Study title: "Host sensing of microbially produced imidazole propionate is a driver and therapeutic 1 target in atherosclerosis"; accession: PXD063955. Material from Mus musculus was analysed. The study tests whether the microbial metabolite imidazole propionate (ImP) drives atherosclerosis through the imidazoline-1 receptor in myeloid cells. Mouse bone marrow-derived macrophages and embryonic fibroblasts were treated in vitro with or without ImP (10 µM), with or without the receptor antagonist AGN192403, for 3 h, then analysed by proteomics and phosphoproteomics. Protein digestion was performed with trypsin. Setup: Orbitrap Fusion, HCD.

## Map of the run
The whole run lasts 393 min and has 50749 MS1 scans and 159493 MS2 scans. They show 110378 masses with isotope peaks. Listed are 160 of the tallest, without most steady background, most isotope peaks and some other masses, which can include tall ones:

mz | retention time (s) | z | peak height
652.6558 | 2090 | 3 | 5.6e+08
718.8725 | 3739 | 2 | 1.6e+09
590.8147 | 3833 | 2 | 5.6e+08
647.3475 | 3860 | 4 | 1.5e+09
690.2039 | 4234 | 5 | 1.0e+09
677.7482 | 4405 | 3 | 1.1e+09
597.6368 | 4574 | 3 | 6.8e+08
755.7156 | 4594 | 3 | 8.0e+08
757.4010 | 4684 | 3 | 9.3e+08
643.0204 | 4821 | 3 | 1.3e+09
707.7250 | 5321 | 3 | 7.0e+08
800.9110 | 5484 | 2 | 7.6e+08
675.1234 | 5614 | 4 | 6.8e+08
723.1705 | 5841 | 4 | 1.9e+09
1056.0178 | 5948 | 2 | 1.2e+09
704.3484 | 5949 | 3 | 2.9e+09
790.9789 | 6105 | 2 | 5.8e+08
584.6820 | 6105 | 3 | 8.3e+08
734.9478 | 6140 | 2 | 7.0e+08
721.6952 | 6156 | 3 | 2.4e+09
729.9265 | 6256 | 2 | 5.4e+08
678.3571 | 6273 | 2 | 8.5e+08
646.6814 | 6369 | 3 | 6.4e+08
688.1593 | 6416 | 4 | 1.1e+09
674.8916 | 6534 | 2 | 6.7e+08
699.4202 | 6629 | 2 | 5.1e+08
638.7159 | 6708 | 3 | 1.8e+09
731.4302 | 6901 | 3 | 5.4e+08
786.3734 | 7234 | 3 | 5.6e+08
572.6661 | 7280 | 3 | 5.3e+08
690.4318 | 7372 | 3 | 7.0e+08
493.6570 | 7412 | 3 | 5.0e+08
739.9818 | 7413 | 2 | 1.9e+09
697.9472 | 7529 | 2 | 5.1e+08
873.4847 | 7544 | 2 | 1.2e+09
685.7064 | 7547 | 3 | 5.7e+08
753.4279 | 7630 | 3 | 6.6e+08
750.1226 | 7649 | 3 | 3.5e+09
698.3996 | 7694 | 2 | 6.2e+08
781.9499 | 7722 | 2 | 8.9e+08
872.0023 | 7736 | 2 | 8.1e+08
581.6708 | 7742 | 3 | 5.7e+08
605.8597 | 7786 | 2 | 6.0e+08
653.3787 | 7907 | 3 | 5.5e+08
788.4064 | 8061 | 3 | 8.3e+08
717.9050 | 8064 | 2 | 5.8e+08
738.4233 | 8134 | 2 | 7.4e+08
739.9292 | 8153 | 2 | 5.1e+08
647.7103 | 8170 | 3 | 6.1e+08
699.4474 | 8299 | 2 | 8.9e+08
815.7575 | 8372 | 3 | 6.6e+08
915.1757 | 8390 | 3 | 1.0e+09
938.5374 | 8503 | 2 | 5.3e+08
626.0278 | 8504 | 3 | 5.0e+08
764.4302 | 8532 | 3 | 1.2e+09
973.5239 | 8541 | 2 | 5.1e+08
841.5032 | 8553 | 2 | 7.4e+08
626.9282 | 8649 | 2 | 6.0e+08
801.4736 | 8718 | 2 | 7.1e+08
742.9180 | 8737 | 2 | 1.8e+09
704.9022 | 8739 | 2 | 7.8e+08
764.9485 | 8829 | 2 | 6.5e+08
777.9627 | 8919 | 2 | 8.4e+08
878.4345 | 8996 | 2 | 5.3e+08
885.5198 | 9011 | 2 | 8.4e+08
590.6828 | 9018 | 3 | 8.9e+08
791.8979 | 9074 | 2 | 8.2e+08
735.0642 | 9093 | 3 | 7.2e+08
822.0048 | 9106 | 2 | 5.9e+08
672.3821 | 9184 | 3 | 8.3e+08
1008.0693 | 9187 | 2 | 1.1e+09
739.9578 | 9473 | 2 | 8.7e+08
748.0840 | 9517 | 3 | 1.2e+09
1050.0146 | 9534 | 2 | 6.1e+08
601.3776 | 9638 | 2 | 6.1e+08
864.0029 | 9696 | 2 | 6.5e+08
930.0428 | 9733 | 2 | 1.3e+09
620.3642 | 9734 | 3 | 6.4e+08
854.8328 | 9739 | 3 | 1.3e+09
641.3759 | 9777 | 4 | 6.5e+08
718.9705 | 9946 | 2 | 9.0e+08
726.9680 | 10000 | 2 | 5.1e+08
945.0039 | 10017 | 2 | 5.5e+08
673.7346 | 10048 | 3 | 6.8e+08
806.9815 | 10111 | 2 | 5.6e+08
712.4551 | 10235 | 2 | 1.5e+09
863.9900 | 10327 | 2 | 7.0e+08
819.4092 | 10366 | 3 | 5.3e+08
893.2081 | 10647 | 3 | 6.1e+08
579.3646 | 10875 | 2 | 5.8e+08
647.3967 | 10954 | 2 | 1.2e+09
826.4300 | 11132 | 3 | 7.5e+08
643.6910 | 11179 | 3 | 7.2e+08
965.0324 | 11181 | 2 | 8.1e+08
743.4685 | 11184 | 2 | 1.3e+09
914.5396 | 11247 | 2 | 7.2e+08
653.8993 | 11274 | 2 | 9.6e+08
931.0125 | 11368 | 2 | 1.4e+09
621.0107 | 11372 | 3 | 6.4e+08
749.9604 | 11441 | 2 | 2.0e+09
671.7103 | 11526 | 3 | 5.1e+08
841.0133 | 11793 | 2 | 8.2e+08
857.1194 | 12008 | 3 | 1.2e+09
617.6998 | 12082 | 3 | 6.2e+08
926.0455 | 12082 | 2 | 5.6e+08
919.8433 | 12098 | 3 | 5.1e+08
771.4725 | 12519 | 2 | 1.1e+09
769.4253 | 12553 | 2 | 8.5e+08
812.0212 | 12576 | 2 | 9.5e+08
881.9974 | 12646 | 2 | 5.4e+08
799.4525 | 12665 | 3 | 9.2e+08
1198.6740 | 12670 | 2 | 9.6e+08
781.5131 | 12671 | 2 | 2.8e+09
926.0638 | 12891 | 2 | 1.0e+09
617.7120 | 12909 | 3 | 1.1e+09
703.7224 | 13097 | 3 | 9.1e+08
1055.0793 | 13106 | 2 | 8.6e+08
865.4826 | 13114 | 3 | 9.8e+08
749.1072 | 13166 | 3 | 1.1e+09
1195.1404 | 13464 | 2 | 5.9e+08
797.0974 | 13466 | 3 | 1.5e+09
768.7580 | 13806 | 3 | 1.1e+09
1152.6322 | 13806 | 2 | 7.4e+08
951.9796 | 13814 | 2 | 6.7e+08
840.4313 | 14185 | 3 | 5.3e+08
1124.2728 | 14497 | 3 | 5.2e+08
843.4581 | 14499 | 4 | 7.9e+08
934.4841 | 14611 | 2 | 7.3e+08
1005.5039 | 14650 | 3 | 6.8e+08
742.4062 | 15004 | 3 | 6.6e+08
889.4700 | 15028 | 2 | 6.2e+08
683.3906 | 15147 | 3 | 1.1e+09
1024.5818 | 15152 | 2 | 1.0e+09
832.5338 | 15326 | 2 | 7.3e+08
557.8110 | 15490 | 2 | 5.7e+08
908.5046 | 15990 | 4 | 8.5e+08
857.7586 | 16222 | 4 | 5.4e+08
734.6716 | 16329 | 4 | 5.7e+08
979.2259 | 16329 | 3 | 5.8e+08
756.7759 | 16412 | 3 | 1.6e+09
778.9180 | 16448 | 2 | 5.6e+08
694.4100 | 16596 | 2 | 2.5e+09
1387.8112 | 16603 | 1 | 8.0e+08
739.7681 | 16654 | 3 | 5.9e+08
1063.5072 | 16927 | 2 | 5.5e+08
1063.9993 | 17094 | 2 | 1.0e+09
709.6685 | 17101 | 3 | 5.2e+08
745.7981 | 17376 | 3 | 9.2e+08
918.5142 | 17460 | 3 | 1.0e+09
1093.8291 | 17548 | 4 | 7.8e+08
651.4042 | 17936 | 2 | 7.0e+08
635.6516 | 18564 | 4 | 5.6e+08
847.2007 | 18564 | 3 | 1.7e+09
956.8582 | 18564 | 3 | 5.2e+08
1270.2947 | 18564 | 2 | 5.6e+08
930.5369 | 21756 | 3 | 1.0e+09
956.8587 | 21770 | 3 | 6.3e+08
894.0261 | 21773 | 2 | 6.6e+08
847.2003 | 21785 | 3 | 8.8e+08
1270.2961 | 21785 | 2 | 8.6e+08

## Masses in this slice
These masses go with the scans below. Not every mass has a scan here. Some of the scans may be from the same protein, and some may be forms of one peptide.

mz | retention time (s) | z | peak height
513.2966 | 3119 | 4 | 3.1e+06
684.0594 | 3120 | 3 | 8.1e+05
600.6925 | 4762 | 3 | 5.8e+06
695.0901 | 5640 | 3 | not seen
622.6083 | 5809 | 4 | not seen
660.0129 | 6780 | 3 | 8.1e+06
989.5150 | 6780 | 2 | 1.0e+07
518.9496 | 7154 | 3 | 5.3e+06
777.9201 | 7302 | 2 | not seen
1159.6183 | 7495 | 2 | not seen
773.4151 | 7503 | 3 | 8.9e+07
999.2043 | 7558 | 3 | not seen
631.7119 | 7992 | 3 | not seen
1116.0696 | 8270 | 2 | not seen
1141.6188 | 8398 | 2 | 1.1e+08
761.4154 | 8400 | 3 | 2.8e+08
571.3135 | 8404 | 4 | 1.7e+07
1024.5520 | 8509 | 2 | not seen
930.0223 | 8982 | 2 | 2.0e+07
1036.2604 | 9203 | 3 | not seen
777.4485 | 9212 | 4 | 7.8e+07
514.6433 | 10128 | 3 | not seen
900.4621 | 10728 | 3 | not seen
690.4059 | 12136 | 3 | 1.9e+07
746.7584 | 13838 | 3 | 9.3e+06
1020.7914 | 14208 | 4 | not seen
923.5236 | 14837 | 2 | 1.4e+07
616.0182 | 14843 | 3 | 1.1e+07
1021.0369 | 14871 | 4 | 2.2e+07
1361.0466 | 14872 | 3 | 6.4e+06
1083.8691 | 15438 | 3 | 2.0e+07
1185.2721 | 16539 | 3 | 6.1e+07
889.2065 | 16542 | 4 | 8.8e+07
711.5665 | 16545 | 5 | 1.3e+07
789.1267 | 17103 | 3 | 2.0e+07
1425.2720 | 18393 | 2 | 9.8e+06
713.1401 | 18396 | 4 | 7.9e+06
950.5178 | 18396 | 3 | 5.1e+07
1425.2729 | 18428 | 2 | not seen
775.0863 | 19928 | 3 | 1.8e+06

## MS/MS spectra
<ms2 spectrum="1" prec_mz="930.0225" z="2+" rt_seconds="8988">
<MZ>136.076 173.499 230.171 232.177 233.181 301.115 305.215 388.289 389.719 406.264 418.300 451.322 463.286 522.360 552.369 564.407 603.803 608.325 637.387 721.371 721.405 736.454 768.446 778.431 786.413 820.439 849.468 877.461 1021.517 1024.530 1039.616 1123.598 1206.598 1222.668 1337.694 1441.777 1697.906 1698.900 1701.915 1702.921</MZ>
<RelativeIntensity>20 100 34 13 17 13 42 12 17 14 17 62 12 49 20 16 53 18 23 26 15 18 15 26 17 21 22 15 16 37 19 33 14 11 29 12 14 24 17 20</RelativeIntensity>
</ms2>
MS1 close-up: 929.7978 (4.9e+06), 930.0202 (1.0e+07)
Best candidate: (tmtpro)-TGEEVGFVVDAK(tmtpro) - 99%
Protein: Filamin-B (Flnb, Q80X90)
Ion assignments: {"305.22": "cleaved tag", "406.26": "b1", "451.32": "y1", "463.29": "b2", "522.36": "y2", "637.39": "y3", "721.37": "b4", "736.45": "y4", "820.44": "b5", "849.47": "a6", "877.46": "b6", "1024.53": "b7", "1039.62": "y7", "1123.60": "b8", "1222.67": "b9", "1337.69": "b10"}

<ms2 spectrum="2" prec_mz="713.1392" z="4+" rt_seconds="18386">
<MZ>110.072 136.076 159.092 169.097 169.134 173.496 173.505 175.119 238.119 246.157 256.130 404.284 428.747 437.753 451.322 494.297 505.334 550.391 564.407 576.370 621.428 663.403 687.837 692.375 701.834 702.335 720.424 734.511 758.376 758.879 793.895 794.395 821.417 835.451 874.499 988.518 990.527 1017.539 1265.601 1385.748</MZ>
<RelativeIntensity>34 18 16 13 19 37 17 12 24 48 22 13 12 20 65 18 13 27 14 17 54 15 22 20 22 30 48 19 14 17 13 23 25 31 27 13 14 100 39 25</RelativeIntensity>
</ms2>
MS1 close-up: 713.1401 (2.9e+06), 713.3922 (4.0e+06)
Best candidate: (tmtpro)-VTASGPGLSAYGVPASLPVEFAIDAR - 90%
Protein: Filamin-B (Flnb, Q80X90)
Ion assignments: {"136.08": "imm(Y)", "175.12": "y1", "238.12": "PAS-H2O internal", "246.16": "y2", "256.13": "PAS internal", "404.28": "b1", "505.33": "b2", "576.37": "b3", "663.40": "b4", "692.38": "y6", "720.42": "b5", "821.42": "y7", "874.50": "b7", "1017.54": "y9", "1385.75": "y13"}

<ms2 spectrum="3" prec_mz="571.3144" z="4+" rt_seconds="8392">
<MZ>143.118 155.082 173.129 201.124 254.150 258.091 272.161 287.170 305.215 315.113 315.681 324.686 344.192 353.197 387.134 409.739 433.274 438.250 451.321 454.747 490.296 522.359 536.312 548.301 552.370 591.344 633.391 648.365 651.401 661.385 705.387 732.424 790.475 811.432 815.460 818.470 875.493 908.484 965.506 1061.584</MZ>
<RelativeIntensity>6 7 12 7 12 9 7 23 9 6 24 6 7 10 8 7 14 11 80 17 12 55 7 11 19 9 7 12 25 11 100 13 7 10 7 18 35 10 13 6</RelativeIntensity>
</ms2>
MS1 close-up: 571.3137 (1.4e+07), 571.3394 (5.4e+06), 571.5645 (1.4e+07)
Best candidate: (tmtpro)-GAGTGGLGLTVEGPC(cam)EAK(tmtpro) - 99%
Protein: Filamin-B (Flnb, Q80X90) (or a close relative)
Ion assignments: {"155.08": "GP internal", "173.13": "TV-CO internal", "201.12": "TV internal", "254.15": "GLT-H2O internal", "258.09": "PC(cam) internal", "272.16": "GLT internal", "305.22": "cleaved tag", "315.11": "GPC(cam) internal", "387.13": "PC(cam)E internal", "433.27": "b2", "451.32": "y1", "454.75": "y5 2+", "490.30": "b3", "522.36": "y2", "591.34": "b4", "633.39": "y3-H2O", "648.37": "b5", "651.40": "y3", "705.39": "b6", "790.48": "a7", "811.43": "y4", "818.47": "b7", "875.49": "b8", "908.48": "y5", "965.51": "y6"}

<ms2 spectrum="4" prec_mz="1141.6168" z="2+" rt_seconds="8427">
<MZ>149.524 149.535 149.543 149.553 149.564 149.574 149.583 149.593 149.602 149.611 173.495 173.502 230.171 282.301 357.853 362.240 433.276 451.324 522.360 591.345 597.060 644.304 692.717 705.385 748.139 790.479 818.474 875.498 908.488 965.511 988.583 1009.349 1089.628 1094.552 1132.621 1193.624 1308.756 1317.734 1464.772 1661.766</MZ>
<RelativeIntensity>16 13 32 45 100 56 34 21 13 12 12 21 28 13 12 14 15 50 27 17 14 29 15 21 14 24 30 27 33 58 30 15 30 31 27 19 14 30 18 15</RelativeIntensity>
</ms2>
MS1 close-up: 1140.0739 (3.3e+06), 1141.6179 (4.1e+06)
The same neutral mass as scan 3, at another charge. Shared peaks include that scan's b4, b6, b7, b8, y1, y2, y5 and y6.
Best candidate: (tmtpro)-GAGTGGLGLTVEGPC(cam)EAK(tmtpro) - 99%
Protein: Filamin-B (Flnb, Q80X90) (or a close relative)
Ion assignments: {"362.24": "b1", "433.28": "b2", "451.32": "y1", "522.36": "y2", "591.35": "b4", "705.39": "b6", "790.48": "a7", "818.47": "b7", "875.50": "b8", "908.49": "y5", "965.51": "y6", "988.58": "b9", "1089.63": "b10", "1094.55": "y7", "1132.62": "p-H2O 2+", "1193.62": "y8", "1317.73": "b12", "1464.77": "y11"}

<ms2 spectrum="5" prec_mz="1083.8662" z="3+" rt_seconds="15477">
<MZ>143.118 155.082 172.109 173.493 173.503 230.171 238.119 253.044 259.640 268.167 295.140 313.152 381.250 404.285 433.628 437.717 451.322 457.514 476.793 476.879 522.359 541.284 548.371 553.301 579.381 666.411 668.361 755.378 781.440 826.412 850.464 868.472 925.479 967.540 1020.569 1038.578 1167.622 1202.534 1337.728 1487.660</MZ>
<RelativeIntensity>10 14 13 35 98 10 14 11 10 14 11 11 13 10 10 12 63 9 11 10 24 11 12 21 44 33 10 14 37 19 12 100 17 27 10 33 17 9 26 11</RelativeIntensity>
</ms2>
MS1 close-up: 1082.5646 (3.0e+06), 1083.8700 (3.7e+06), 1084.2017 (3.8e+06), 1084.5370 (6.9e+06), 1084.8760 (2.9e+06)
Best candidate: VGEPGILC(cam)VDC(cam)SEAGPGTLGLEAVSDSGAK(tmtpro) - 90%
Protein: Filamin-B (Flnb, Q80X90)
Ion assignments: {"155.08": "PG internal", "268.17": "PGI internal", "313.15": "GPGT internal", "381.25": "PGIL internal", "451.32": "y1", "522.36": "y2", "541.28": "PGILC(cam) internal", "553.30": "b6", "579.38": "y3", "666.41": "y4", "781.44": "y5", "826.41": "b8", "850.46": "y6-H2O", "868.47": "y6", "925.48": "b9", "967.54": "y7", "1020.57": "y8-H2O", "1038.58": "y8", "1167.62": "y9", "1337.73": "y11", "1487.66": "b14"}

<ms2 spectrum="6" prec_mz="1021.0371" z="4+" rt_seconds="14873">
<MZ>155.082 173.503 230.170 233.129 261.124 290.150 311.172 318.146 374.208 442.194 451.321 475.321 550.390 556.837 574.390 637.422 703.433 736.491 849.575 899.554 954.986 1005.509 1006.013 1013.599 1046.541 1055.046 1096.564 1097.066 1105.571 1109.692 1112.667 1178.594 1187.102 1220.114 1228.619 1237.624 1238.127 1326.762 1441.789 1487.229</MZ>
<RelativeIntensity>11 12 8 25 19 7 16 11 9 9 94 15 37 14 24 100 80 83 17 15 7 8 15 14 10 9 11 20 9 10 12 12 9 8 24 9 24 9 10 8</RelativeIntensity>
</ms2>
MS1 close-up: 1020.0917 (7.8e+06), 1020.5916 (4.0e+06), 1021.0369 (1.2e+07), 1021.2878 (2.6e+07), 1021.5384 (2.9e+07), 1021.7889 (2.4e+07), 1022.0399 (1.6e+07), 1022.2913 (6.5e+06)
Best candidate: (tmtpro)-GLVEPVNVVDN(deam)GDGTHTVTYTPSQEGPYIVSVK(tmtpro) - 95%
Protein: Filamin-B (Flnb, Q80X90)
Ion assignments: {"155.08": "GP internal", "233.13": "PY-CO internal", "261.12": "PY internal", "311.17": "PVN internal", "318.15": "GPY internal", "374.21": "PYI internal", "442.19": "PSQE internal", "451.32": "y1", "475.32": "b2", "550.39": "y2", "574.39": "b3", "637.42": "y3", "703.43": "b4", "736.49": "y4", "849.58": "y5", "899.55": "b6", "954.99": "b16 2+", "1005.51": "b17 2+", "1006.01": "b17 2+ isotope", "1013.60": "b7", "1046.54": "b18-NH3 2+", "1055.05": "b18 2+", "1096.56": "b19-H2O 2+", "1097.07": "b19-NH3 2+", "1105.57": "b19 2+", "1109.69": "y7", "1112.67": "b8", "1178.59": "b20-NH3 2+", "1187.10": "b20 2+", "1228.62": "b21-H2O 2+", "1237.62": "b21 2+", "1238.13": "b21 2+ isotope", "1326.76": "b10", "1441.79": "b11"}

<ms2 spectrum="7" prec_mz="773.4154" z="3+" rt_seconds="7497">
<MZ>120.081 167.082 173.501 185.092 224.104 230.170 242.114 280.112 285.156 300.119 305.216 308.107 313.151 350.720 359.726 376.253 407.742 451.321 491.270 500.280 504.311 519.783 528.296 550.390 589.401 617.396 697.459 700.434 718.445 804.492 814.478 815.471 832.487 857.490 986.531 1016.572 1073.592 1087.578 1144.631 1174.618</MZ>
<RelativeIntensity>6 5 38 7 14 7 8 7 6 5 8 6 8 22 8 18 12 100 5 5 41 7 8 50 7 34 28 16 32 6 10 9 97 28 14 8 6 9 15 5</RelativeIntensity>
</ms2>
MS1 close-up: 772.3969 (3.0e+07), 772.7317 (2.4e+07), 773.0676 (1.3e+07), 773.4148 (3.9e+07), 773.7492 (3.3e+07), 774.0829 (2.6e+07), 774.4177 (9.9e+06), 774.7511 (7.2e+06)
Best candidate: (tmtpro)-AQITNPSGASTEC(cam)FVK(tmtpro) - 99%
Protein: Filamin-B (Flnb, Q80X90)
Ion assignments: {"120.08": "imm(F)", "167.08": "PS-H2O internal", "185.09": "PS internal", "224.10": "PSG-H2O internal", "242.11": "PSG internal", "280.11": "C(cam)F-CO internal", "305.22": "cleaved tag", "308.11": "C(cam)F internal", "313.15": "TNP internal", "376.25": "b1", "451.32": "y1", "504.31": "b2", "550.39": "y2", "589.40": "a3", "617.40": "b3", "697.46": "y3", "700.43": "b4-H2O", "718.45": "b4", "804.49": "a5", "814.48": "b5-H2O", "832.49": "b5", "857.49": "y4", "986.53": "y5", "1016.57": "b7", "1073.59": "b8", "1087.58": "y6", "1144.63": "b9", "1174.62": "y7"}

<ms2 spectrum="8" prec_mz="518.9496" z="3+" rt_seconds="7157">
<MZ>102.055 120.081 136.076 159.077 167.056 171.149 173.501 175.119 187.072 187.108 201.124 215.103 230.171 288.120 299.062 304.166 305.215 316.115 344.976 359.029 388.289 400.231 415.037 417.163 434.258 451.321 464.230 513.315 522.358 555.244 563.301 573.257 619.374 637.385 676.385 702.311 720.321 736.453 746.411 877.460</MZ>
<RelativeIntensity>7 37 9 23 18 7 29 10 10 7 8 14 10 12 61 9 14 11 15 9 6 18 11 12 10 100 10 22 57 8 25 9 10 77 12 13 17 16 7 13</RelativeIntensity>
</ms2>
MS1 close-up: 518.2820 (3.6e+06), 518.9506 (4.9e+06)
Compared with scan 1, this peptide measures about 304.20 Da lighter. Recurring here: scan 1's y1, y2, y3 and y4. Shifted by that mass: that scan's b2 to 159.08, b4 to 417.16, b6 to 573.26, b7 to 720.32.
Best candidate: TGEEVGFVVDAK(tmtpro) - 99%
Protein: Filamin-B (Flnb, Q80X90)
Ion assignments: {"102.06": "imm(E)", "120.08": "imm(F)", "159.08": "b2", "187.07": "GE internal", "187.11": "VD-CO internal", "215.10": "VD internal", "288.12": "b3", "304.17": "VGF internal", "305.22": "cleaved tag", "316.12": "GEE internal", "417.16": "b4", "451.32": "y1", "522.36": "y2", "555.24": "b6-H2O", "573.26": "b6", "619.37": "y3-H2O", "637.39": "y3", "702.31": "b7-H2O", "720.32": "b7", "736.45": "y4"}

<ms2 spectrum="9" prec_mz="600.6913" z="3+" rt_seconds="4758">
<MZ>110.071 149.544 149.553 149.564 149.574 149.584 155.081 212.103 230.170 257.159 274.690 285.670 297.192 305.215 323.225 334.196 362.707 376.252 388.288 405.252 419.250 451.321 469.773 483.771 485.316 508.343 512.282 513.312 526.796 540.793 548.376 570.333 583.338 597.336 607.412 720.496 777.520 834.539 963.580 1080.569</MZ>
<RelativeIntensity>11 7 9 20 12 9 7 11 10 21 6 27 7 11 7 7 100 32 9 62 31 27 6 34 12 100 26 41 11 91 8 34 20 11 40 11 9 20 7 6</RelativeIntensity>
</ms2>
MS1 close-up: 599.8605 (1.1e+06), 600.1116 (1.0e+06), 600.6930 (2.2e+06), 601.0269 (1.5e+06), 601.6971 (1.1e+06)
Best candidate: (tmtpro)-AHGPGLEGGLVGK(tmtpro) - 99%
Protein: Filamin-B (Flnb, Q80X90)
Ion assignments: {"110.07": "imm(H)", "155.08": "GP internal", "212.10": "GPG internal", "257.16": "b2 2+", "285.67": "b3 2+", "305.22": "cleaved tag", "334.20": "b4 2+", "362.71": "b5 2+", "376.25": "b1", "419.25": "b6 2+", "451.32": "y1", "483.77": "b7 2+", "485.32": "a2", "508.34": "y2", "512.28": "b8 2+", "513.31": "b2", "540.79": "b9 2+", "570.33": "b3", "597.34": "b10 2+", "607.41": "y3", "720.50": "y4", "777.52": "y5", "834.54": "y6", "963.58": "y7", "1080.57": "b9"}

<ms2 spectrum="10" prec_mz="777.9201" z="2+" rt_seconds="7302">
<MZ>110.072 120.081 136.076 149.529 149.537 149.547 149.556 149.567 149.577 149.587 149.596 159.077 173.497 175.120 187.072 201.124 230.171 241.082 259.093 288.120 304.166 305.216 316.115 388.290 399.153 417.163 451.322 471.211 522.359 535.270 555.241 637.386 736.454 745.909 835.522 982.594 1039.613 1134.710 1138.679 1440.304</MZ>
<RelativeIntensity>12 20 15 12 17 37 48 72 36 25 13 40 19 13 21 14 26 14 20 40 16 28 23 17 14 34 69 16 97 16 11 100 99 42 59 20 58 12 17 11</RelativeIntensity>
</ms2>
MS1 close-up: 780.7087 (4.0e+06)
Same neutral mass as scan 8, in a different charge state, but 2 min later. The peaks in common include that scan's b2, b3, b4, y1, y2, y3 and y4.
Best candidate: TGEEVGFVVDAK(tmtpro) - 99%
Protein: Filamin-B (Flnb, Q80X90)
Ion assignments: {"120.08": "imm(F)", "159.08": "b2", "187.07": "GE internal", "241.08": "EE-H2O internal", "259.09": "EE internal", "288.12": "b3", "304.17": "VGF internal", "305.22": "cleaved tag", "316.12": "GEE internal", "399.15": "b4-H2O", "417.16": "b4", "451.32": "y1", "522.36": "y2", "555.24": "b6-H2O", "637.39": "y3", "736.45": "y4", "835.52": "y5", "982.59": "y6", "1039.61": "y7", "1138.68": "y8"}

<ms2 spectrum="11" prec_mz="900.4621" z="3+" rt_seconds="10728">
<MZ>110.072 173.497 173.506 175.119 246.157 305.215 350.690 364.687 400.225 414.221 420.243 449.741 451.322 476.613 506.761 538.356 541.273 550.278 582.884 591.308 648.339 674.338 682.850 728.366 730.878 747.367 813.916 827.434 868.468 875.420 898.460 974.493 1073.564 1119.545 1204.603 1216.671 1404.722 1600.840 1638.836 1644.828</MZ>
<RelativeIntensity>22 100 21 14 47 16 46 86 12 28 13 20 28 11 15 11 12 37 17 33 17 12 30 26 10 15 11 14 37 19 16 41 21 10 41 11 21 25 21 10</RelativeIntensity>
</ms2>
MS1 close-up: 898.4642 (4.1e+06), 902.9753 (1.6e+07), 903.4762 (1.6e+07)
Best candidate: (tmtpro)-N(deam)GNHVANSPVSIMVVQSEIGDAR - 98%
Protein: Filamin-B (Flnb, Q80X90)
Ion assignments: {"110.07": "imm(H)", "175.12": "y1", "246.16": "y2", "305.22": "cleaved tag", "364.69": "b4 2+", "414.22": "b5 2+", "420.24": "b1", "449.74": "b6 2+", "506.76": "b7 2+", "541.27": "b8-H2O 2+", "550.28": "b8 2+", "591.31": "b3", "648.34": "b10 2+", "682.85": "b11-H2O 2+", "728.37": "b4", "747.37": "y7", "813.92": "b13 2+", "827.43": "b5", "875.42": "y8", "974.49": "y9", "1073.56": "y10", "1204.60": "y11", "1404.72": "y13", "1600.84": "y15"}

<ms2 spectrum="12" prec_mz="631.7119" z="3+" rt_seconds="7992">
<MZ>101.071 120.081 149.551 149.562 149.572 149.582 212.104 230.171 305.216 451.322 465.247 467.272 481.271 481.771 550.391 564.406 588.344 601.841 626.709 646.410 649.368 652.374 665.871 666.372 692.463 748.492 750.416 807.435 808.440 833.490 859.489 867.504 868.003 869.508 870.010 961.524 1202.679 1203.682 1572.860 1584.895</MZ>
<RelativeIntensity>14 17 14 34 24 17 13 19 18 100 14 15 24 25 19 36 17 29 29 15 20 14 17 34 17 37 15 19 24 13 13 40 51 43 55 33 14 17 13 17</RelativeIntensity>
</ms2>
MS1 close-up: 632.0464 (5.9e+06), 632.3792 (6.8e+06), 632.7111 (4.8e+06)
Best candidate: (tmtpro)-C(cam)LATGPGIAPTVK(tmtpro) - 99%
Protein: Filamin-B (Flnb, Q80X90)
Ion assignments: {"212.10": "GPG internal", "305.22": "cleaved tag", "451.32": "y1", "465.25": "b1", "550.39": "y2", "649.37": "b3", "748.49": "y4", "750.42": "b4", "807.44": "b5"}

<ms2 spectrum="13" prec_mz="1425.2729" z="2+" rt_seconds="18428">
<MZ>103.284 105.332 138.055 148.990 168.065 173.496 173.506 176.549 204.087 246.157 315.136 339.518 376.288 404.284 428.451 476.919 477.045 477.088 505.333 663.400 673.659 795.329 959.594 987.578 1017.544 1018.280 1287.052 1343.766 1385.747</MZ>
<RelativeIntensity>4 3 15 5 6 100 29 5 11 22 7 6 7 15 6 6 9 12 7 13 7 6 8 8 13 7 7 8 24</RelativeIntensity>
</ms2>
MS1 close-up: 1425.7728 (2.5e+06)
Same neutral mass as scan 2, in a different charge state. The peaks in common include that scan's b1, b2, b4, y2, y9 and y13.
Best candidate: (tmtpro)-VTASGPGLSAYGVPASLPVEFAIDAR - 90%
Protein: Filamin-B (Flnb, Q80X90)
Ion assignments: {"246.16": "y2", "376.29": "a1", "404.28": "b1", "505.33": "b2", "663.40": "b4", "987.58": "b8", "1017.54": "y9", "1385.75": "y13"}

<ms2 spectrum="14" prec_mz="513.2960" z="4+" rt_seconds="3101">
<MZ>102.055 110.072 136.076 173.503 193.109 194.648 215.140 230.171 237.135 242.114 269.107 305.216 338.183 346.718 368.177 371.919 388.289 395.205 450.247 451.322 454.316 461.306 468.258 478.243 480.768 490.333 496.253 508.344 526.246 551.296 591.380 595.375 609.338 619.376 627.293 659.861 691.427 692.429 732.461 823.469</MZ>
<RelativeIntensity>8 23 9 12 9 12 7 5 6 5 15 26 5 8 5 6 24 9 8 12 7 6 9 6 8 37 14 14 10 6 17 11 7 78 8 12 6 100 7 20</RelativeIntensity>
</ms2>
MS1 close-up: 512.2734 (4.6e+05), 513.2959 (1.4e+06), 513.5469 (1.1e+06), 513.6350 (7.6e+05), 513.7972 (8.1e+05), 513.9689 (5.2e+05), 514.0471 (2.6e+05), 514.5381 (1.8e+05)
Best candidate: K(tmtpro)GEITGTVHMPSGK(tmtpro) - 99%
Protein: Filamin-B (Flnb, Q80X90)
Ion assignments: {"102.06": "imm(E)", "110.07": "imm(H)", "215.14": "IT internal", "237.14": "VH internal", "242.11": "PSG internal", "269.11": "HM internal", "305.22": "cleaved tag", "338.18": "TVH internal", "346.72": "y4 2+", "368.18": "VHM internal", "395.21": "GTVH internal", "451.32": "y1", "480.77": "y6 2+", "490.33": "b2", "508.34": "y2", "591.38": "a3", "595.38": "y3", "609.34": "y9 2+", "619.38": "b3", "659.86": "y10 2+", "692.43": "y4", "732.46": "b4", "823.47": "y5"}

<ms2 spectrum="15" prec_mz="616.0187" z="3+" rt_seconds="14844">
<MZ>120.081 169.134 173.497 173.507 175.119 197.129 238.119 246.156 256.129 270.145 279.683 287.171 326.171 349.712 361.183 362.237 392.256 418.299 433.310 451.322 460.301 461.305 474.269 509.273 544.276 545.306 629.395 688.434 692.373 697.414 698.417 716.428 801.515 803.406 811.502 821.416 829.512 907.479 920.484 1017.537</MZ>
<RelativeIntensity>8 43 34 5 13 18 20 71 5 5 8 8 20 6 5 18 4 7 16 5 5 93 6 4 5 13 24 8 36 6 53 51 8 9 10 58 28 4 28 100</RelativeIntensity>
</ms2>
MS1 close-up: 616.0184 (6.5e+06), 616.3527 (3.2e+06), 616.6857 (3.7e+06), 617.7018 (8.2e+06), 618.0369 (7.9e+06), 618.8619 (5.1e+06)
Against scan 2, this peptide measures about 1003.49 Da lighter. The peaks in common include scan 2's y1, y2, y6, y7 and y9.
Best candidate: (tmtpro)-GVPASLPVEFAIDAR - 99%
Protein: Filamin-B (Flnb, Q80X90)
Ion assignments: {"120.08": "imm(F)", "169.13": "VP-CO internal", "175.12": "y1", "197.13": "VP internal", "238.12": "PAS-H2O internal", "246.16": "y2", "256.13": "PAS internal", "326.17": "PVE internal", "361.18": "y3", "362.24": "b1", "433.31": "a2", "461.31": "b2", "474.27": "y4", "509.27": "y9 2+", "544.28": "PVEFA internal", "545.31": "y5", "629.40": "b4", "688.43": "a5", "692.37": "y6", "698.42": "b5-H2O", "716.43": "b5", "801.52": "a6", "803.41": "y7-H2O", "811.50": "b6-H2O", "821.42": "y7", "829.51": "b6", "920.48": "y8", "1017.54": "y9"}

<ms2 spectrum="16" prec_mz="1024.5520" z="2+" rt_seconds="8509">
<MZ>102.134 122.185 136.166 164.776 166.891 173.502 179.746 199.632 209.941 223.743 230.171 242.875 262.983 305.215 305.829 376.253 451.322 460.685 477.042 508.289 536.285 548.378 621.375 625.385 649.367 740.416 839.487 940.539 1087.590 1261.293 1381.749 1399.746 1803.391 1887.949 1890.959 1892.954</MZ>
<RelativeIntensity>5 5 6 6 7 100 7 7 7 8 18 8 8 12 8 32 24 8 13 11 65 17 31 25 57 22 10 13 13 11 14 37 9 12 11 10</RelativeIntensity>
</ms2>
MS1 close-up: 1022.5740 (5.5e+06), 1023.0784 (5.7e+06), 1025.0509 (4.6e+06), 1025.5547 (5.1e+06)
Best candidate: (tmtpro)-AC(cam)IPQSFTVDSSK(tmtpro) - 99%
Protein: Filamin-B (Flnb, Q80X90)
Ion assignments: {"305.22": "cleaved tag", "376.25": "b1", "451.32": "y1", "508.29": "a2", "536.29": "b2", "621.38": "a3", "625.39": "y3", "649.37": "b3", "740.42": "y4", "839.49": "y5", "940.54": "y6", "1087.59": "y7", "1381.75": "y10-H2O", "1399.75": "y10"}

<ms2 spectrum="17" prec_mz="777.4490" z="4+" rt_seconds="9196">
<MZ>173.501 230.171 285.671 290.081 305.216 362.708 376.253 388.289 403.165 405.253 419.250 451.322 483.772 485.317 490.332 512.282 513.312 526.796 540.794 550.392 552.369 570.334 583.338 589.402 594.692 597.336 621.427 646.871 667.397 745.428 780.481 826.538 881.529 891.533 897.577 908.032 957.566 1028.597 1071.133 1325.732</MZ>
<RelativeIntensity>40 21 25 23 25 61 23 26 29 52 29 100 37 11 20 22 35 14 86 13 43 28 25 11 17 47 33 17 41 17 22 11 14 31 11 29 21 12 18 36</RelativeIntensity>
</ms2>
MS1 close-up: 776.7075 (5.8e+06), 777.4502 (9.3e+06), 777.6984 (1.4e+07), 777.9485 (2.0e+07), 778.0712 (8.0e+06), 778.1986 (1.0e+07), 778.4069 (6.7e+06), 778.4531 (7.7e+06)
Compared with scan 9, the neutral mass is about 1306.71 Da heavier. The peaks in common include that scan's b3 2+, b5 2+, b6 2+, b7 2+, b8 2+, b9 2+, b10 2+ and y1.
Best candidate: (tmtpro)-AHGPGLEGGLVGK(tmtpro)PAEFTIDTK(tmtpro) - 99%
Protein: Filamin-B (Flnb, Q80X90)
Ion assignments: {"285.67": "b3 2+", "305.22": "cleaved tag", "362.71": "b5 2+", "376.25": "b1", "419.25": "b6 2+", "451.32": "y1", "483.77": "b7 2+", "485.32": "a2", "490.33": "GK(tmtpro) internal", "512.28": "b8 2+", "513.31": "b2", "540.79": "b9 2+", "552.37": "y2", "570.33": "b3", "589.40": "VGK(tmtpro) internal", "594.69": "b13 3+", "597.34": "b10 2+", "646.87": "b11 2+", "780.48": "y4", "881.53": "y5", "891.53": "b13 2+", "908.03": "y11 2+", "957.57": "y12 2+", "1028.60": "y6", "1071.13": "y15 2+", "1325.73": "y9"}

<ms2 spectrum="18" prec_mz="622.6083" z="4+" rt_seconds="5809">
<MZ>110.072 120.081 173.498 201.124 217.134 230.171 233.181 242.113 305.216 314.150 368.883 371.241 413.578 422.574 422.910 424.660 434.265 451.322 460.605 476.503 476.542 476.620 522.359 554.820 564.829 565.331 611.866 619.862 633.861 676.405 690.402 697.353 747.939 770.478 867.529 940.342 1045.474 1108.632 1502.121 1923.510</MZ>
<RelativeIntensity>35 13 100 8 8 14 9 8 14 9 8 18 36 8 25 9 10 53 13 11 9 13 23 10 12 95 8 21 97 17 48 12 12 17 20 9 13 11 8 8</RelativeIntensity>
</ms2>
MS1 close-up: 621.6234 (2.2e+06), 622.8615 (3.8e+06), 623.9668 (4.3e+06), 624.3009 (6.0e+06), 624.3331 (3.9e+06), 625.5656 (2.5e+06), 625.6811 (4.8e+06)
Best candidate: (tmtpro)-YNDK(tmtpro)HIPGSPFTAK(tmtpro) - 99%
Protein: Filamin-B (Flnb, Q80X90)
Ion assignments: {"110.07": "imm(H)", "120.08": "imm(F)", "242.11": "PGS internal", "305.22": "cleaved tag", "422.91": "b5 3+", "434.27": "y5 2+", "451.32": "y1", "460.61": "b6 3+", "522.36": "y2", "554.82": "y8 2+", "565.33": "b4 2+", "633.86": "b5 2+", "690.40": "b6 2+", "697.35": "b3", "770.48": "y4", "867.53": "y5", "1108.63": "y8"}

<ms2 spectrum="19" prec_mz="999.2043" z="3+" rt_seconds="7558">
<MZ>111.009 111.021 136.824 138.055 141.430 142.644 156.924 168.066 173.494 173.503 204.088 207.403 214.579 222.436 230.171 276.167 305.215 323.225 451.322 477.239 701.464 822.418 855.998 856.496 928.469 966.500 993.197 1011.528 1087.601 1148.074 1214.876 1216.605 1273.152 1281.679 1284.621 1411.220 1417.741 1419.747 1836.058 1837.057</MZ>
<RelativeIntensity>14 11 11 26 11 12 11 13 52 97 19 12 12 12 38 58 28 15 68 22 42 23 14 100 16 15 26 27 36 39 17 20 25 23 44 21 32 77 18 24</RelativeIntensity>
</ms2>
Best candidate: (tmtpro)-EATTDFTVDSRPLTQVGGDHIK(tmtpro) - 90%
Protein: Filamin-B (Flnb, Q80X90)
Ion assignments: {"305.22": "cleaved tag", "451.32": "y1", "701.46": "y3", "822.42": "b5", "856.50": "y13 2+", "993.20": "p-H2O 3+", "1087.60": "y17 2+", "1148.07": "b19 2+", "1216.61": "b20 2+", "1273.15": "b21 2+", "1281.68": "y21 2+", "1284.62": "b9"}

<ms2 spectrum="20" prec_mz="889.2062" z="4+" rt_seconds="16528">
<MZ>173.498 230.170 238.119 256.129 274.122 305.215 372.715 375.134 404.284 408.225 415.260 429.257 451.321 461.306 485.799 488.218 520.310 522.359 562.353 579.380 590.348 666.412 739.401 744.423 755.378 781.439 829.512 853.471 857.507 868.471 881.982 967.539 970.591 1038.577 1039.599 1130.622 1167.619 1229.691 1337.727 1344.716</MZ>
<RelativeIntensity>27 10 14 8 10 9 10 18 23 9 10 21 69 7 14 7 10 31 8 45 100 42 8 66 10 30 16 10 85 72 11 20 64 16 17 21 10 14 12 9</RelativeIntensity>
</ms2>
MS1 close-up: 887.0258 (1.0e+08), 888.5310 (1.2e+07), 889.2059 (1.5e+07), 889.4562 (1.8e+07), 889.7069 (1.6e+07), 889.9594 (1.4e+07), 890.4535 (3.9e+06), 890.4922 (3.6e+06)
Relative to scan 5, this peptide measures about 304.22 Da heavier. Recurring here: that scan's y3, y4, y5, y6, y7, y8, y9 and y11. Moved by the same mass: scan 5's b6 to 857.51, b8 to 1130.62, b9 to 1229.69.
Best candidate: (tmtpro)-VGEPGILC(cam)VDC(cam)SEAGPGTLGLEAVSDSGAK(tmtpro) - 99%
Protein: Filamin-B (Flnb, Q80X90)
Ion assignments: {"238.12": "PGT-H2O internal", "256.13": "PGT internal", "274.12": "LC(cam) internal", "305.22": "cleaved tag", "375.13": "C(cam)VD internal", "404.28": "b1", "451.32": "y1", "461.31": "b2", "488.22": "LC(cam)VD internal", "522.36": "y2", "562.35": "a3", "579.38": "y3", "590.35": "b3", "666.41": "y4", "744.42": "b5", "781.44": "y5", "829.51": "a6", "853.47": "y15 2+", "857.51": "b6", "868.47": "y6", "881.98": "y16 2+", "967.54": "y7", "970.59": "b7", "1038.58": "y8", "1130.62": "b8", "1167.62": "y9", "1229.69": "b9", "1337.73": "y11", "1344.72": "b10"}

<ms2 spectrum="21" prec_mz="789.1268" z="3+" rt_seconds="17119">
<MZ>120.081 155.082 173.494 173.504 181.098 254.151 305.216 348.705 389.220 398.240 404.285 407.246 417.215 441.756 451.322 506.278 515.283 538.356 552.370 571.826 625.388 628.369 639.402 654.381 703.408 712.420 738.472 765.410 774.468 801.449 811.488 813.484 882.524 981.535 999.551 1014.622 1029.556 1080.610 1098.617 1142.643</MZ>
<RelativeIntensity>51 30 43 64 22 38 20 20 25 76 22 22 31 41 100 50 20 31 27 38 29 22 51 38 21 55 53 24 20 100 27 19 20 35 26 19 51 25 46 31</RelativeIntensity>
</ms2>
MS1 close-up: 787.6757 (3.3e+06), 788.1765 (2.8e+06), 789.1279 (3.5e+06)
Best candidate: (tmtpro)-VSYFPTVPGVYIVSTK(tmtpro) - 99%
Protein: Filamin-B (Flnb, Q80X90)
Ion assignments: {"120.08": "imm(F)", "155.08": "PG internal", "254.15": "VPG internal", "305.22": "cleaved tag", "404.29": "b1", "417.22": "PGVY internal", "451.32": "y1", "552.37": "y2", "639.40": "y3", "654.38": "b3", "738.47": "y4", "801.45": "b4", "999.55": "b6", "1014.62": "y6", "1080.61": "b7-H2O", "1098.62": "b7"}

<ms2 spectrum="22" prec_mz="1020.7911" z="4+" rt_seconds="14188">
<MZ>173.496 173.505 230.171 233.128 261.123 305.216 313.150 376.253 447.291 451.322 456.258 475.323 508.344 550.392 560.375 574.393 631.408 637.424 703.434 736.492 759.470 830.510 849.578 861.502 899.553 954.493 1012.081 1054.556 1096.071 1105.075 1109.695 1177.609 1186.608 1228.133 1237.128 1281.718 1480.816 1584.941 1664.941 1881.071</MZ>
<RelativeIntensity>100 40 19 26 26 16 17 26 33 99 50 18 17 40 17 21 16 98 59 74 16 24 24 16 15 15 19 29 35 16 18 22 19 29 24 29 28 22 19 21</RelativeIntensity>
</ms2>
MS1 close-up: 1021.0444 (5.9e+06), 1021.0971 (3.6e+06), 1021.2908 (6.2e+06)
Compared with scan 6, this peptide measures about 0.98 Da lighter. The peaks in common include scan 6's b4, b6, y1, y2, y3, y4, y5 and y7. Moved by the same mass, divided by the ion's charge: that scan's b16 2+ to 954.49, b18 2+ to 1054.56, b19 2+ to 1105.08, b20 2+ to 1186.61, b21 2+ to 1237.13.
Best candidate: (tmtpro)-GLVEPVNVVDNGDGTHTVTYTPSQEGPYIVSVK(tmtpro) - 90%
Protein: Filamin-B (Flnb, Q80X90)
Ion assignments: {"233.13": "PY-CO internal", "261.12": "PY internal", "305.22": "cleaved tag", "313.15": "PSQ internal", "451.32": "y1", "475.32": "b2", "550.39": "y2", "574.39": "b3", "637.42": "y3", "703.43": "b4", "736.49": "y4", "849.58": "y5", "899.55": "b6", "954.49": "b16 2+", "1054.56": "b18 2+", "1096.07": "b19-H2O 2+", "1105.08": "b19 2+", "1109.70": "y7", "1177.61": "b20-H2O 2+", "1186.61": "b20 2+", "1228.13": "b21-H2O 2+", "1237.13": "b21 2+", "1480.82": "b12-NH3"}

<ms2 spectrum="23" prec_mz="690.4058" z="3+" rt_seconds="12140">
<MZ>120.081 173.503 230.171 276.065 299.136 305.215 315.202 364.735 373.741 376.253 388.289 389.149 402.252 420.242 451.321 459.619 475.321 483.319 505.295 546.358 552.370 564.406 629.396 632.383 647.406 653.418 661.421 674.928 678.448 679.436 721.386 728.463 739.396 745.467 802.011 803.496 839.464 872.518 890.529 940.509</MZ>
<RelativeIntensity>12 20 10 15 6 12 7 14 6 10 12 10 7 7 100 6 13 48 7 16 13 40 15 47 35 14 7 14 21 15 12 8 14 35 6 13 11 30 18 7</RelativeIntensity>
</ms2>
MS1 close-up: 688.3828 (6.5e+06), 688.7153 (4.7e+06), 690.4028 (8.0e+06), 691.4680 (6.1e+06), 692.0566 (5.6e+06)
Best candidate: (tmtpro)-AVATVGSIC(cam)DLNLK(tmtpro) - 99%
Protein: Filamin-B (Flnb, Q80X90)
Ion assignments: {"276.07": "C(cam)D internal", "305.22": "cleaved tag", "376.25": "b1", "389.15": "IC(cam)D internal", "451.32": "y1", "475.32": "b2", "546.36": "b3", "564.41": "y2", "629.40": "b4-H2O", "647.41": "b4", "661.42": "y3-NH3", "678.45": "y3", "728.46": "b5-H2O", "803.50": "b6", "872.52": "b7-H2O", "890.53": "b7"}

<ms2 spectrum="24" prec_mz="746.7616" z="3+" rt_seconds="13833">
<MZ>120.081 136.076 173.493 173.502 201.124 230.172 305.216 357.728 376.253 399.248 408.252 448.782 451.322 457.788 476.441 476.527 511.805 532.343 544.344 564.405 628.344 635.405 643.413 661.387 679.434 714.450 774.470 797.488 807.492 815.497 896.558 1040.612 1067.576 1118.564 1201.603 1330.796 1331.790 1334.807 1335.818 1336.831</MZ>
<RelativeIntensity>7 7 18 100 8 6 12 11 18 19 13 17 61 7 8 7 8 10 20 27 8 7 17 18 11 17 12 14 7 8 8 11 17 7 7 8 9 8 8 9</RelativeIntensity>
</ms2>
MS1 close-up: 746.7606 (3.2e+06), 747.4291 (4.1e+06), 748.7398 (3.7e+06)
Relative to scan 23, this peptide measures about 169.07 Da heavier. Shared peaks include scan 23's b1, y1 and y2.
Best candidate: (tmtpro)-APAVATVGSIC(cam)DLN(deam)LK(tmtpro) - 99%
Protein: Filamin-B (Flnb, Q80X90)
Ion assignments: {"305.22": "cleaved tag", "376.25": "b1", "451.32": "y1", "544.34": "b3", "564.41": "y2", "643.41": "b4", "679.43": "y3", "714.45": "b5", "797.49": "b6-H2O", "815.50": "b6", "896.56": "b7-H2O", "1040.61": "b9-H2O", "1067.58": "y6"}

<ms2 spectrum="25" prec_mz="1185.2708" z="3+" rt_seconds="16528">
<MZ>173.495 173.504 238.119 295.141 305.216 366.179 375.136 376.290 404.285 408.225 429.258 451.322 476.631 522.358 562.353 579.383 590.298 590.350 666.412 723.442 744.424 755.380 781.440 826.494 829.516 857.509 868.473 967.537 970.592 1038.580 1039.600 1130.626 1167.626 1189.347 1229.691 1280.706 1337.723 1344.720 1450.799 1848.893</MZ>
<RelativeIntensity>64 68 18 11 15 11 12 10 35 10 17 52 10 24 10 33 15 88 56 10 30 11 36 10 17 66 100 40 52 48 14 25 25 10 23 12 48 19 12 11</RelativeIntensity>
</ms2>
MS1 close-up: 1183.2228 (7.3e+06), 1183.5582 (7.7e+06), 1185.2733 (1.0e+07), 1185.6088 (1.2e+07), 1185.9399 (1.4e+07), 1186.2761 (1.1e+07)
The same neutral mass as scan 20, in a different charge state and at about the same time. The peaks in common include that scan's y3, y4, y5, y6, y7, y8, y9 and y11.
Best candidate: (tmtpro)-VGEPGILC(cam)VDC(cam)SEAGPGTLGLEAVSDSGAK(tmtpro) - 99%
Protein: Filamin-B (Flnb, Q80X90)
Ion assignments: {"305.22": "cleaved tag", "375.14": "C(cam)VD internal", "376.29": "a1", "404.29": "b1", "451.32": "y1", "522.36": "y2", "562.35": "a3", "579.38": "y3", "590.35": "b3", "666.41": "y4", "744.42": "b5", "781.44": "y5", "829.52": "a6", "857.51": "b6", "868.47": "y6", "967.54": "y7", "970.59": "b7", "1038.58": "y8", "1130.63": "b8", "1167.63": "y9", "1229.69": "b9", "1280.71": "y10", "1337.72": "y11", "1344.72": "b10", "1848.89": "b15"}

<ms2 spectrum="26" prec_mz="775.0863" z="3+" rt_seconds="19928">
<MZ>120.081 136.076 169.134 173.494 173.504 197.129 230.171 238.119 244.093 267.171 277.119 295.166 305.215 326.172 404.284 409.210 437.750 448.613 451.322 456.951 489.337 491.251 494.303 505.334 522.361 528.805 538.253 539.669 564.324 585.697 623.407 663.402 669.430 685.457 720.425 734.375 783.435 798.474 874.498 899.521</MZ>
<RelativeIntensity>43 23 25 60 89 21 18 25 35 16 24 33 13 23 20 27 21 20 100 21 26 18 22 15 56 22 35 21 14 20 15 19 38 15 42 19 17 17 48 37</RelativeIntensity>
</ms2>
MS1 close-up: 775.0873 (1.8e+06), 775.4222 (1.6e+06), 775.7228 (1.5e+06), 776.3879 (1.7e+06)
Against scan 2, this peptide measures about 526.29 Da lighter. Shared peaks include that scan's b1, b2, b4, b5 and b7. Shifted by that mass: scan 2's y9 to 491.25 (y4 here).
Best candidate: (tmtpro)-VTASGPGLSAYGVPASLPVEF - 90%
Protein: Filamin-B (Flnb, Q80X90)
Ion assignments: {"120.08": "imm(F)", "136.08": "imm(Y)", "277.12": "y2-H2O", "305.22": "cleaved tag", "326.17": "PVE internal", "404.28": "b1", "491.25": "y4", "505.33": "b2", "663.40": "b4", "720.43": "b5", "874.50": "b7"}

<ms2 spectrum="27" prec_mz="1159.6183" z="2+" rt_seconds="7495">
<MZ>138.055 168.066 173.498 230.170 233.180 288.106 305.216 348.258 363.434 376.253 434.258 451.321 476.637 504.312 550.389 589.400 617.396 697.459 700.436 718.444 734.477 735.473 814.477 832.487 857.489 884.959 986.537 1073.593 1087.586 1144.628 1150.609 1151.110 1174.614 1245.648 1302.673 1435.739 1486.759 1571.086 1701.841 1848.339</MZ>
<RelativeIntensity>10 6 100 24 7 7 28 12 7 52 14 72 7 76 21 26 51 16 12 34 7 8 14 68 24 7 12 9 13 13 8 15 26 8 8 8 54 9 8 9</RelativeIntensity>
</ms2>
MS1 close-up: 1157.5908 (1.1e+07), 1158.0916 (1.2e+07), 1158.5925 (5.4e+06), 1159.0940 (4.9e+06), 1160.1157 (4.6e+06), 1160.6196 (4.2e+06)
The same neutral mass as scan 7, at another charge and at about the same time. Shared peaks include scan 7's b9, y1, y2, y3, y4, y5, y6 and y7.
Best candidate: (tmtpro)-AQITNPSGASTEC(cam)FVK(tmtpro) - 99%
Protein: Filamin-B (Flnb, Q80X90)
Ion assignments: {"305.22": "cleaved tag", "348.26": "a1", "376.25": "b1", "451.32": "y1", "504.31": "b2", "550.39": "y2", "589.40": "a3", "617.40": "b3", "697.46": "y3", "700.44": "b4-H2O", "718.44": "b4", "814.48": "b5-H2O", "832.49": "b5", "857.49": "y4", "986.54": "y5", "1073.59": "b8", "1087.59": "y6", "1144.63": "b9", "1150.61": "p-H2O 2+", "1151.11": "p-NH3 2+", "1174.61": "y7", "1245.65": "y8", "1302.67": "y9", "1486.76": "y11", "1701.84": "y13"}

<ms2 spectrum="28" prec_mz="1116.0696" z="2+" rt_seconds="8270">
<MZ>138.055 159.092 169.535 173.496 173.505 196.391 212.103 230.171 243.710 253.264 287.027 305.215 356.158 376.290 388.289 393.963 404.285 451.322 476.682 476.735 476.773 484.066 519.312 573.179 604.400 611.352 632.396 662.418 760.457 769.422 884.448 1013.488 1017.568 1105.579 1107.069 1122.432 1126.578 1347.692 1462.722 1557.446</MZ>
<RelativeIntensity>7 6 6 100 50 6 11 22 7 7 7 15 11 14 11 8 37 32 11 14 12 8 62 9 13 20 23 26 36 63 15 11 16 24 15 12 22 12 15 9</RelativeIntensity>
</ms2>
Best candidate: (tmtpro)-VDIQTEDLEDGTC(cam)K(tmtpro) - 99%
Protein: Filamin-B (Flnb, Q80X90)
Ion assignments: {"305.22": "cleaved tag", "376.29": "a1", "404.29": "b1", "451.32": "y1", "519.31": "b2", "604.40": "a3", "611.35": "y2", "632.40": "b3", "760.46": "b4", "769.42": "y4", "884.45": "y5", "1013.49": "y6", "1105.58": "b7", "1107.07": "p-H2O 2+", "1126.58": "y7", "1347.69": "b9", "1462.72": "b10"}

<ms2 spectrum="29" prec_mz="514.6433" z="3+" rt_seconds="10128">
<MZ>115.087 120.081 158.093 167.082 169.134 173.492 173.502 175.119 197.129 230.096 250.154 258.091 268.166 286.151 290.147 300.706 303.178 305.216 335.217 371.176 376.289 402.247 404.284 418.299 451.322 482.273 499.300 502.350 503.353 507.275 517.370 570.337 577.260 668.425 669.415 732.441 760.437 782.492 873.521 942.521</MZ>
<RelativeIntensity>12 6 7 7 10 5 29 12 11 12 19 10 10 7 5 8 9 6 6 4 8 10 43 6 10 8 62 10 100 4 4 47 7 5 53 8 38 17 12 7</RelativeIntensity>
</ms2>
Best candidate: (tmtpro)-VVPC(cam)LVAPVAGR - 99%
Protein: Filamin-B (Flnb, Q80X90)
Ion assignments: {"158.09": "y1-NH3", "169.13": "VP-CO internal", "175.12": "y1", "197.13": "VP internal", "230.10": "PC(cam)-CO internal", "250.15": "y5 2+", "258.09": "PC(cam) internal", "268.17": "VAP internal", "286.15": "y3-NH3", "303.18": "y3", "305.22": "cleaved tag", "371.18": "PC(cam)L internal", "376.29": "a1", "402.25": "y4", "404.28": "b1", "482.27": "y5-NH3", "499.30": "y5", "503.35": "b2", "570.34": "y6", "732.44": "a4", "760.44": "b4", "782.49": "y8", "873.52": "b5", "942.52": "y9"}

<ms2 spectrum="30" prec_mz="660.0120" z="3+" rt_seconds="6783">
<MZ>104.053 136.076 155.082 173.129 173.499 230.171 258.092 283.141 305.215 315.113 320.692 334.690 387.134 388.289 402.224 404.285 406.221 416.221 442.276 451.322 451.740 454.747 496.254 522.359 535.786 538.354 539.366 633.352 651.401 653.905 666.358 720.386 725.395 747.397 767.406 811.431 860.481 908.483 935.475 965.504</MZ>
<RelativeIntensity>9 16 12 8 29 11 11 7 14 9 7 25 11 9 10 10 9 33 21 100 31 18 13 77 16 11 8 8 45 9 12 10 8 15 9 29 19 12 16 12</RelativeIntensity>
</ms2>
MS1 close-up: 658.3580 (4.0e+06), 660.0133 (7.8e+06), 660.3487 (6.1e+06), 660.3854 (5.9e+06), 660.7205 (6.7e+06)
Relative to scan 4, the neutral mass is about 304.20 Da lighter. The peaks in common include that scan's y1, y2, y5 and y6.
Best candidate: GAGTGGLGLTVEGPC(cam)EAK(tmtpro) - 90%
Protein: Filamin-B (Flnb, Q80X90) (or a close relative)
Ion assignments: {"155.08": "GP internal", "258.09": "PC(cam) internal", "305.22": "cleaved tag", "315.11": "GPC(cam) internal", "387.13": "PC(cam)E internal", "406.22": "y4 2+", "451.32": "y1", "454.75": "y5 2+", "496.25": "b7-H2O", "522.36": "y2", "651.40": "y3", "666.36": "b9-H2O", "767.41": "b10-H2O", "811.43": "y4", "908.48": "y5", "965.50": "y6"}

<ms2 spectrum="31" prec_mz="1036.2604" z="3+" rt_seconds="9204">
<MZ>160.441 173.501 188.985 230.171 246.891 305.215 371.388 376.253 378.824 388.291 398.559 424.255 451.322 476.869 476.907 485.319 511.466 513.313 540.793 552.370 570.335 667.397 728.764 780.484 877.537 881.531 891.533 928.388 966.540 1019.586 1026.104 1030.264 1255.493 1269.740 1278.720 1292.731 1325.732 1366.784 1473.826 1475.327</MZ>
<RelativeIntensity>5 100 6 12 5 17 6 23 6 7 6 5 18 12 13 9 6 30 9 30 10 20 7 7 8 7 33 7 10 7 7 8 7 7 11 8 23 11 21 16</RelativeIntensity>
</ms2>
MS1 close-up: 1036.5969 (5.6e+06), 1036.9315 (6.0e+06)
The same neutral mass as scan 17, at another charge and at about the same time. Recurring here: that scan's b3, b9 2+, b13 2+, y1, y2, y4, y5 and y9.
Best candidate: (tmtpro)-AHGPGLEGGLVGK(tmtpro)PAEFTIDTK(tmtpro) - 99%
Protein: Filamin-B (Flnb, Q80X90)
Ion assignments: {"305.22": "cleaved tag", "376.25": "b1", "451.32": "y1", "485.32": "a2", "513.31": "b2", "540.79": "b9 2+", "552.37": "y2", "570.34": "b3", "780.48": "y4", "881.53": "y5", "891.53": "b13 2+", "966.54": "b7", "1030.26": "p-H2O 3+", "1292.73": "b11", "1325.73": "y9"}

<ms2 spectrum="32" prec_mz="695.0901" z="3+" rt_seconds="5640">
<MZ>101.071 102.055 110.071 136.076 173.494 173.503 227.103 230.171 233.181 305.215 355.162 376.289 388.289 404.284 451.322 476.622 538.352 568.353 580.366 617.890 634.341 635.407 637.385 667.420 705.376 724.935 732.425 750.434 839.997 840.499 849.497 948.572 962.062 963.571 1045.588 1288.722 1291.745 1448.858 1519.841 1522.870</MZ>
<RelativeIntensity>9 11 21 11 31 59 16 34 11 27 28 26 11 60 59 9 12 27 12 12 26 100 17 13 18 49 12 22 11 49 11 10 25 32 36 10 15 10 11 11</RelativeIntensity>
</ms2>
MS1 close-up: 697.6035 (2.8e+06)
Best candidate: (tmtpro)-VPSK(tmtpro)DVVDPSK(tmtpro) - 99%
Protein: Filamin-B (Flnb, Q80X90)
Ion assignments: {"305.22": "cleaved tag", "376.29": "a1", "404.28": "b1", "451.32": "y1", "538.35": "y2", "568.35": "b5 2+", "617.89": "b6 2+", "635.41": "y3", "667.42": "b7 2+", "724.94": "b8 2+", "732.43": "y4-H2O", "750.43": "y4", "840.50": "y10 2+", "849.50": "y5", "948.57": "y6", "1045.59": "y7-H2O", "1448.86": "b8"}

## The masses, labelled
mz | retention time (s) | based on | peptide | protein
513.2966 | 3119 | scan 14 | K(tmtpro)GEITGTVHMPSGK(tmtpro) | Flnb
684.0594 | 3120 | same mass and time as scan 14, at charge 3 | K(tmtpro)GEITGTVHMPSGK(tmtpro) | Flnb
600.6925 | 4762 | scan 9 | (tmtpro)-AHGPGLEGGLVGK(tmtpro) | Flnb
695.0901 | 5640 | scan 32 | (tmtpro)-VPSK(tmtpro)DVVDPSK(tmtpro) | Flnb
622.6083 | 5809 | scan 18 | (tmtpro)-YNDK(tmtpro)HIPGSPFTAK(tmtpro) | Flnb
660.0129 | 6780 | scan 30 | GAGTGGLGLTVEGPC(cam)EAK(tmtpro) | Flnb (or a close relative)
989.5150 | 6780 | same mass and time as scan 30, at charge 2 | GAGTGGLGLTVEGPC(cam)EAK(tmtpro) | Flnb (or a close relative)
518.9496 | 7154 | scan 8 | TGEEVGFVVDAK(tmtpro) | Flnb
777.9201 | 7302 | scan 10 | TGEEVGFVVDAK(tmtpro) | Flnb
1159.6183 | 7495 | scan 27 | (tmtpro)-AQITNPSGASTEC(cam)FVK(tmtpro) | Flnb
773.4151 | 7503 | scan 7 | (tmtpro)-AQITNPSGASTEC(cam)FVK(tmtpro) | Flnb
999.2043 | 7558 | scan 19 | (tmtpro)-EATTDFTVDSRPLTQVGGDHIK(tmtpro) | Flnb
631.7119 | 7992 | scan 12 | (tmtpro)-C(cam)LATGPGIAPTVK(tmtpro) | Flnb
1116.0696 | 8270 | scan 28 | (tmtpro)-VDIQTEDLEDGTC(cam)K(tmtpro) | Flnb
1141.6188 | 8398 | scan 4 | (tmtpro)-GAGTGGLGLTVEGPC(cam)EAK(tmtpro) | Flnb (or a close relative)
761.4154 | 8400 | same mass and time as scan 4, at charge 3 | (tmtpro)-GAGTGGLGLTVEGPC(cam)EAK(tmtpro) | Flnb (or a close relative)
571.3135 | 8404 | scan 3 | (tmtpro)-GAGTGGLGLTVEGPC(cam)EAK(tmtpro) | Flnb (or a close relative)
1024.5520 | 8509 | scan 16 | (tmtpro)-AC(cam)IPQSFTVDSSK(tmtpro) | Flnb
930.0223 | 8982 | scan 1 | (tmtpro)-TGEEVGFVVDAK(tmtpro) | Flnb
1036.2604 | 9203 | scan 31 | (tmtpro)-AHGPGLEGGLVGK(tmtpro)PAEFTIDTK(tmtpro) | Flnb
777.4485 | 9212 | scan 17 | (tmtpro)-AHGPGLEGGLVGK(tmtpro)PAEFTIDTK(tmtpro) | Flnb
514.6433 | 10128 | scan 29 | (tmtpro)-VVPC(cam)LVAPVAGR | Flnb
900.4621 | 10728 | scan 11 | (tmtpro)-N(deam)GNHVANSPVSIMVVQSEIGDAR | Flnb
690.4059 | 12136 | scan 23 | (tmtpro)-AVATVGSIC(cam)DLNLK(tmtpro) | Flnb
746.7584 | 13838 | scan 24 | (tmtpro)-APAVATVGSIC(cam)DLN(deam)LK(tmtpro) | Flnb
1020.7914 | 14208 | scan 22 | (tmtpro)-GLVEPVNVVDNGDGTHTVTYTPSQEGPYIVSVK(tmtpro) | Flnb
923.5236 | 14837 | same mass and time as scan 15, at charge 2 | (tmtpro)-GVPASLPVEFAIDAR | Flnb
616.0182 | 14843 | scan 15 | (tmtpro)-GVPASLPVEFAIDAR | Flnb
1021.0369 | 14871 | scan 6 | (tmtpro)-GLVEPVNVVDN(deam)GDGTHTVTYTPSQEGPYIVSVK(tmtpro) | Flnb
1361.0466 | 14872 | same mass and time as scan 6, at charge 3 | (tmtpro)-GLVEPVNVVDN(deam)GDGTHTVTYTPSQEGPYIVSVK(tmtpro) | Flnb
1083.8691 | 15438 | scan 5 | VGEPGILC(cam)VDC(cam)SEAGPGTLGLEAVSDSGAK(tmtpro) | Flnb
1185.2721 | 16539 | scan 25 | (tmtpro)-VGEPGILC(cam)VDC(cam)SEAGPGTLGLEAVSDSGAK(tmtpro) | Flnb
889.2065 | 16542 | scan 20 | (tmtpro)-VGEPGILC(cam)VDC(cam)SEAGPGTLGLEAVSDSGAK(tmtpro) | Flnb
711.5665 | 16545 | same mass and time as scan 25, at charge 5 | (tmtpro)-VGEPGILC(cam)VDC(cam)SEAGPGTLGLEAVSDSGAK(tmtpro) | Flnb
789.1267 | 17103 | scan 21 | (tmtpro)-VSYFPTVPGVYIVSTK(tmtpro) | Flnb
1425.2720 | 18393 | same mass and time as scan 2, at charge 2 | (tmtpro)-VTASGPGLSAYGVPASLPVEFAIDAR | Flnb
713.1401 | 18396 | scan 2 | (tmtpro)-VTASGPGLSAYGVPASLPVEFAIDAR | Flnb
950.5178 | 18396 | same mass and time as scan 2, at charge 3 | (tmtpro)-VTASGPGLSAYGVPASLPVEFAIDAR | Flnb
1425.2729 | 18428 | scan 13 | (tmtpro)-VTASGPGLSAYGVPASLPVEFAIDAR | Flnb
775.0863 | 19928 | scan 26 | (tmtpro)-VTASGPGLSAYGVPASLPVEF | Flnb

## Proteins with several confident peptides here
- Scans 1, 2, 3, 4, 5, 6, 7, 8, 9, 10, 11, 12, 13, 14, 15, 16, 17, 18, 19, 20, 21, 22, 23, 24, 25, 26, 27, 28, 29, 30, 31 and 32: 22 peptides of Filamin-B (Flnb, Q80X90). These scans cover residues 988-999, 1045-1084, 1148-1177, 1246-1283, 1413-1423, 1437-1449, 1464-1496, 1520-1545, 1617-1641, 1757-1770, 1894-1907, 1981-2003, 2045-2074 and 2105-2120 of its 2602 residues. 1 of the peptides could also come from a close relative.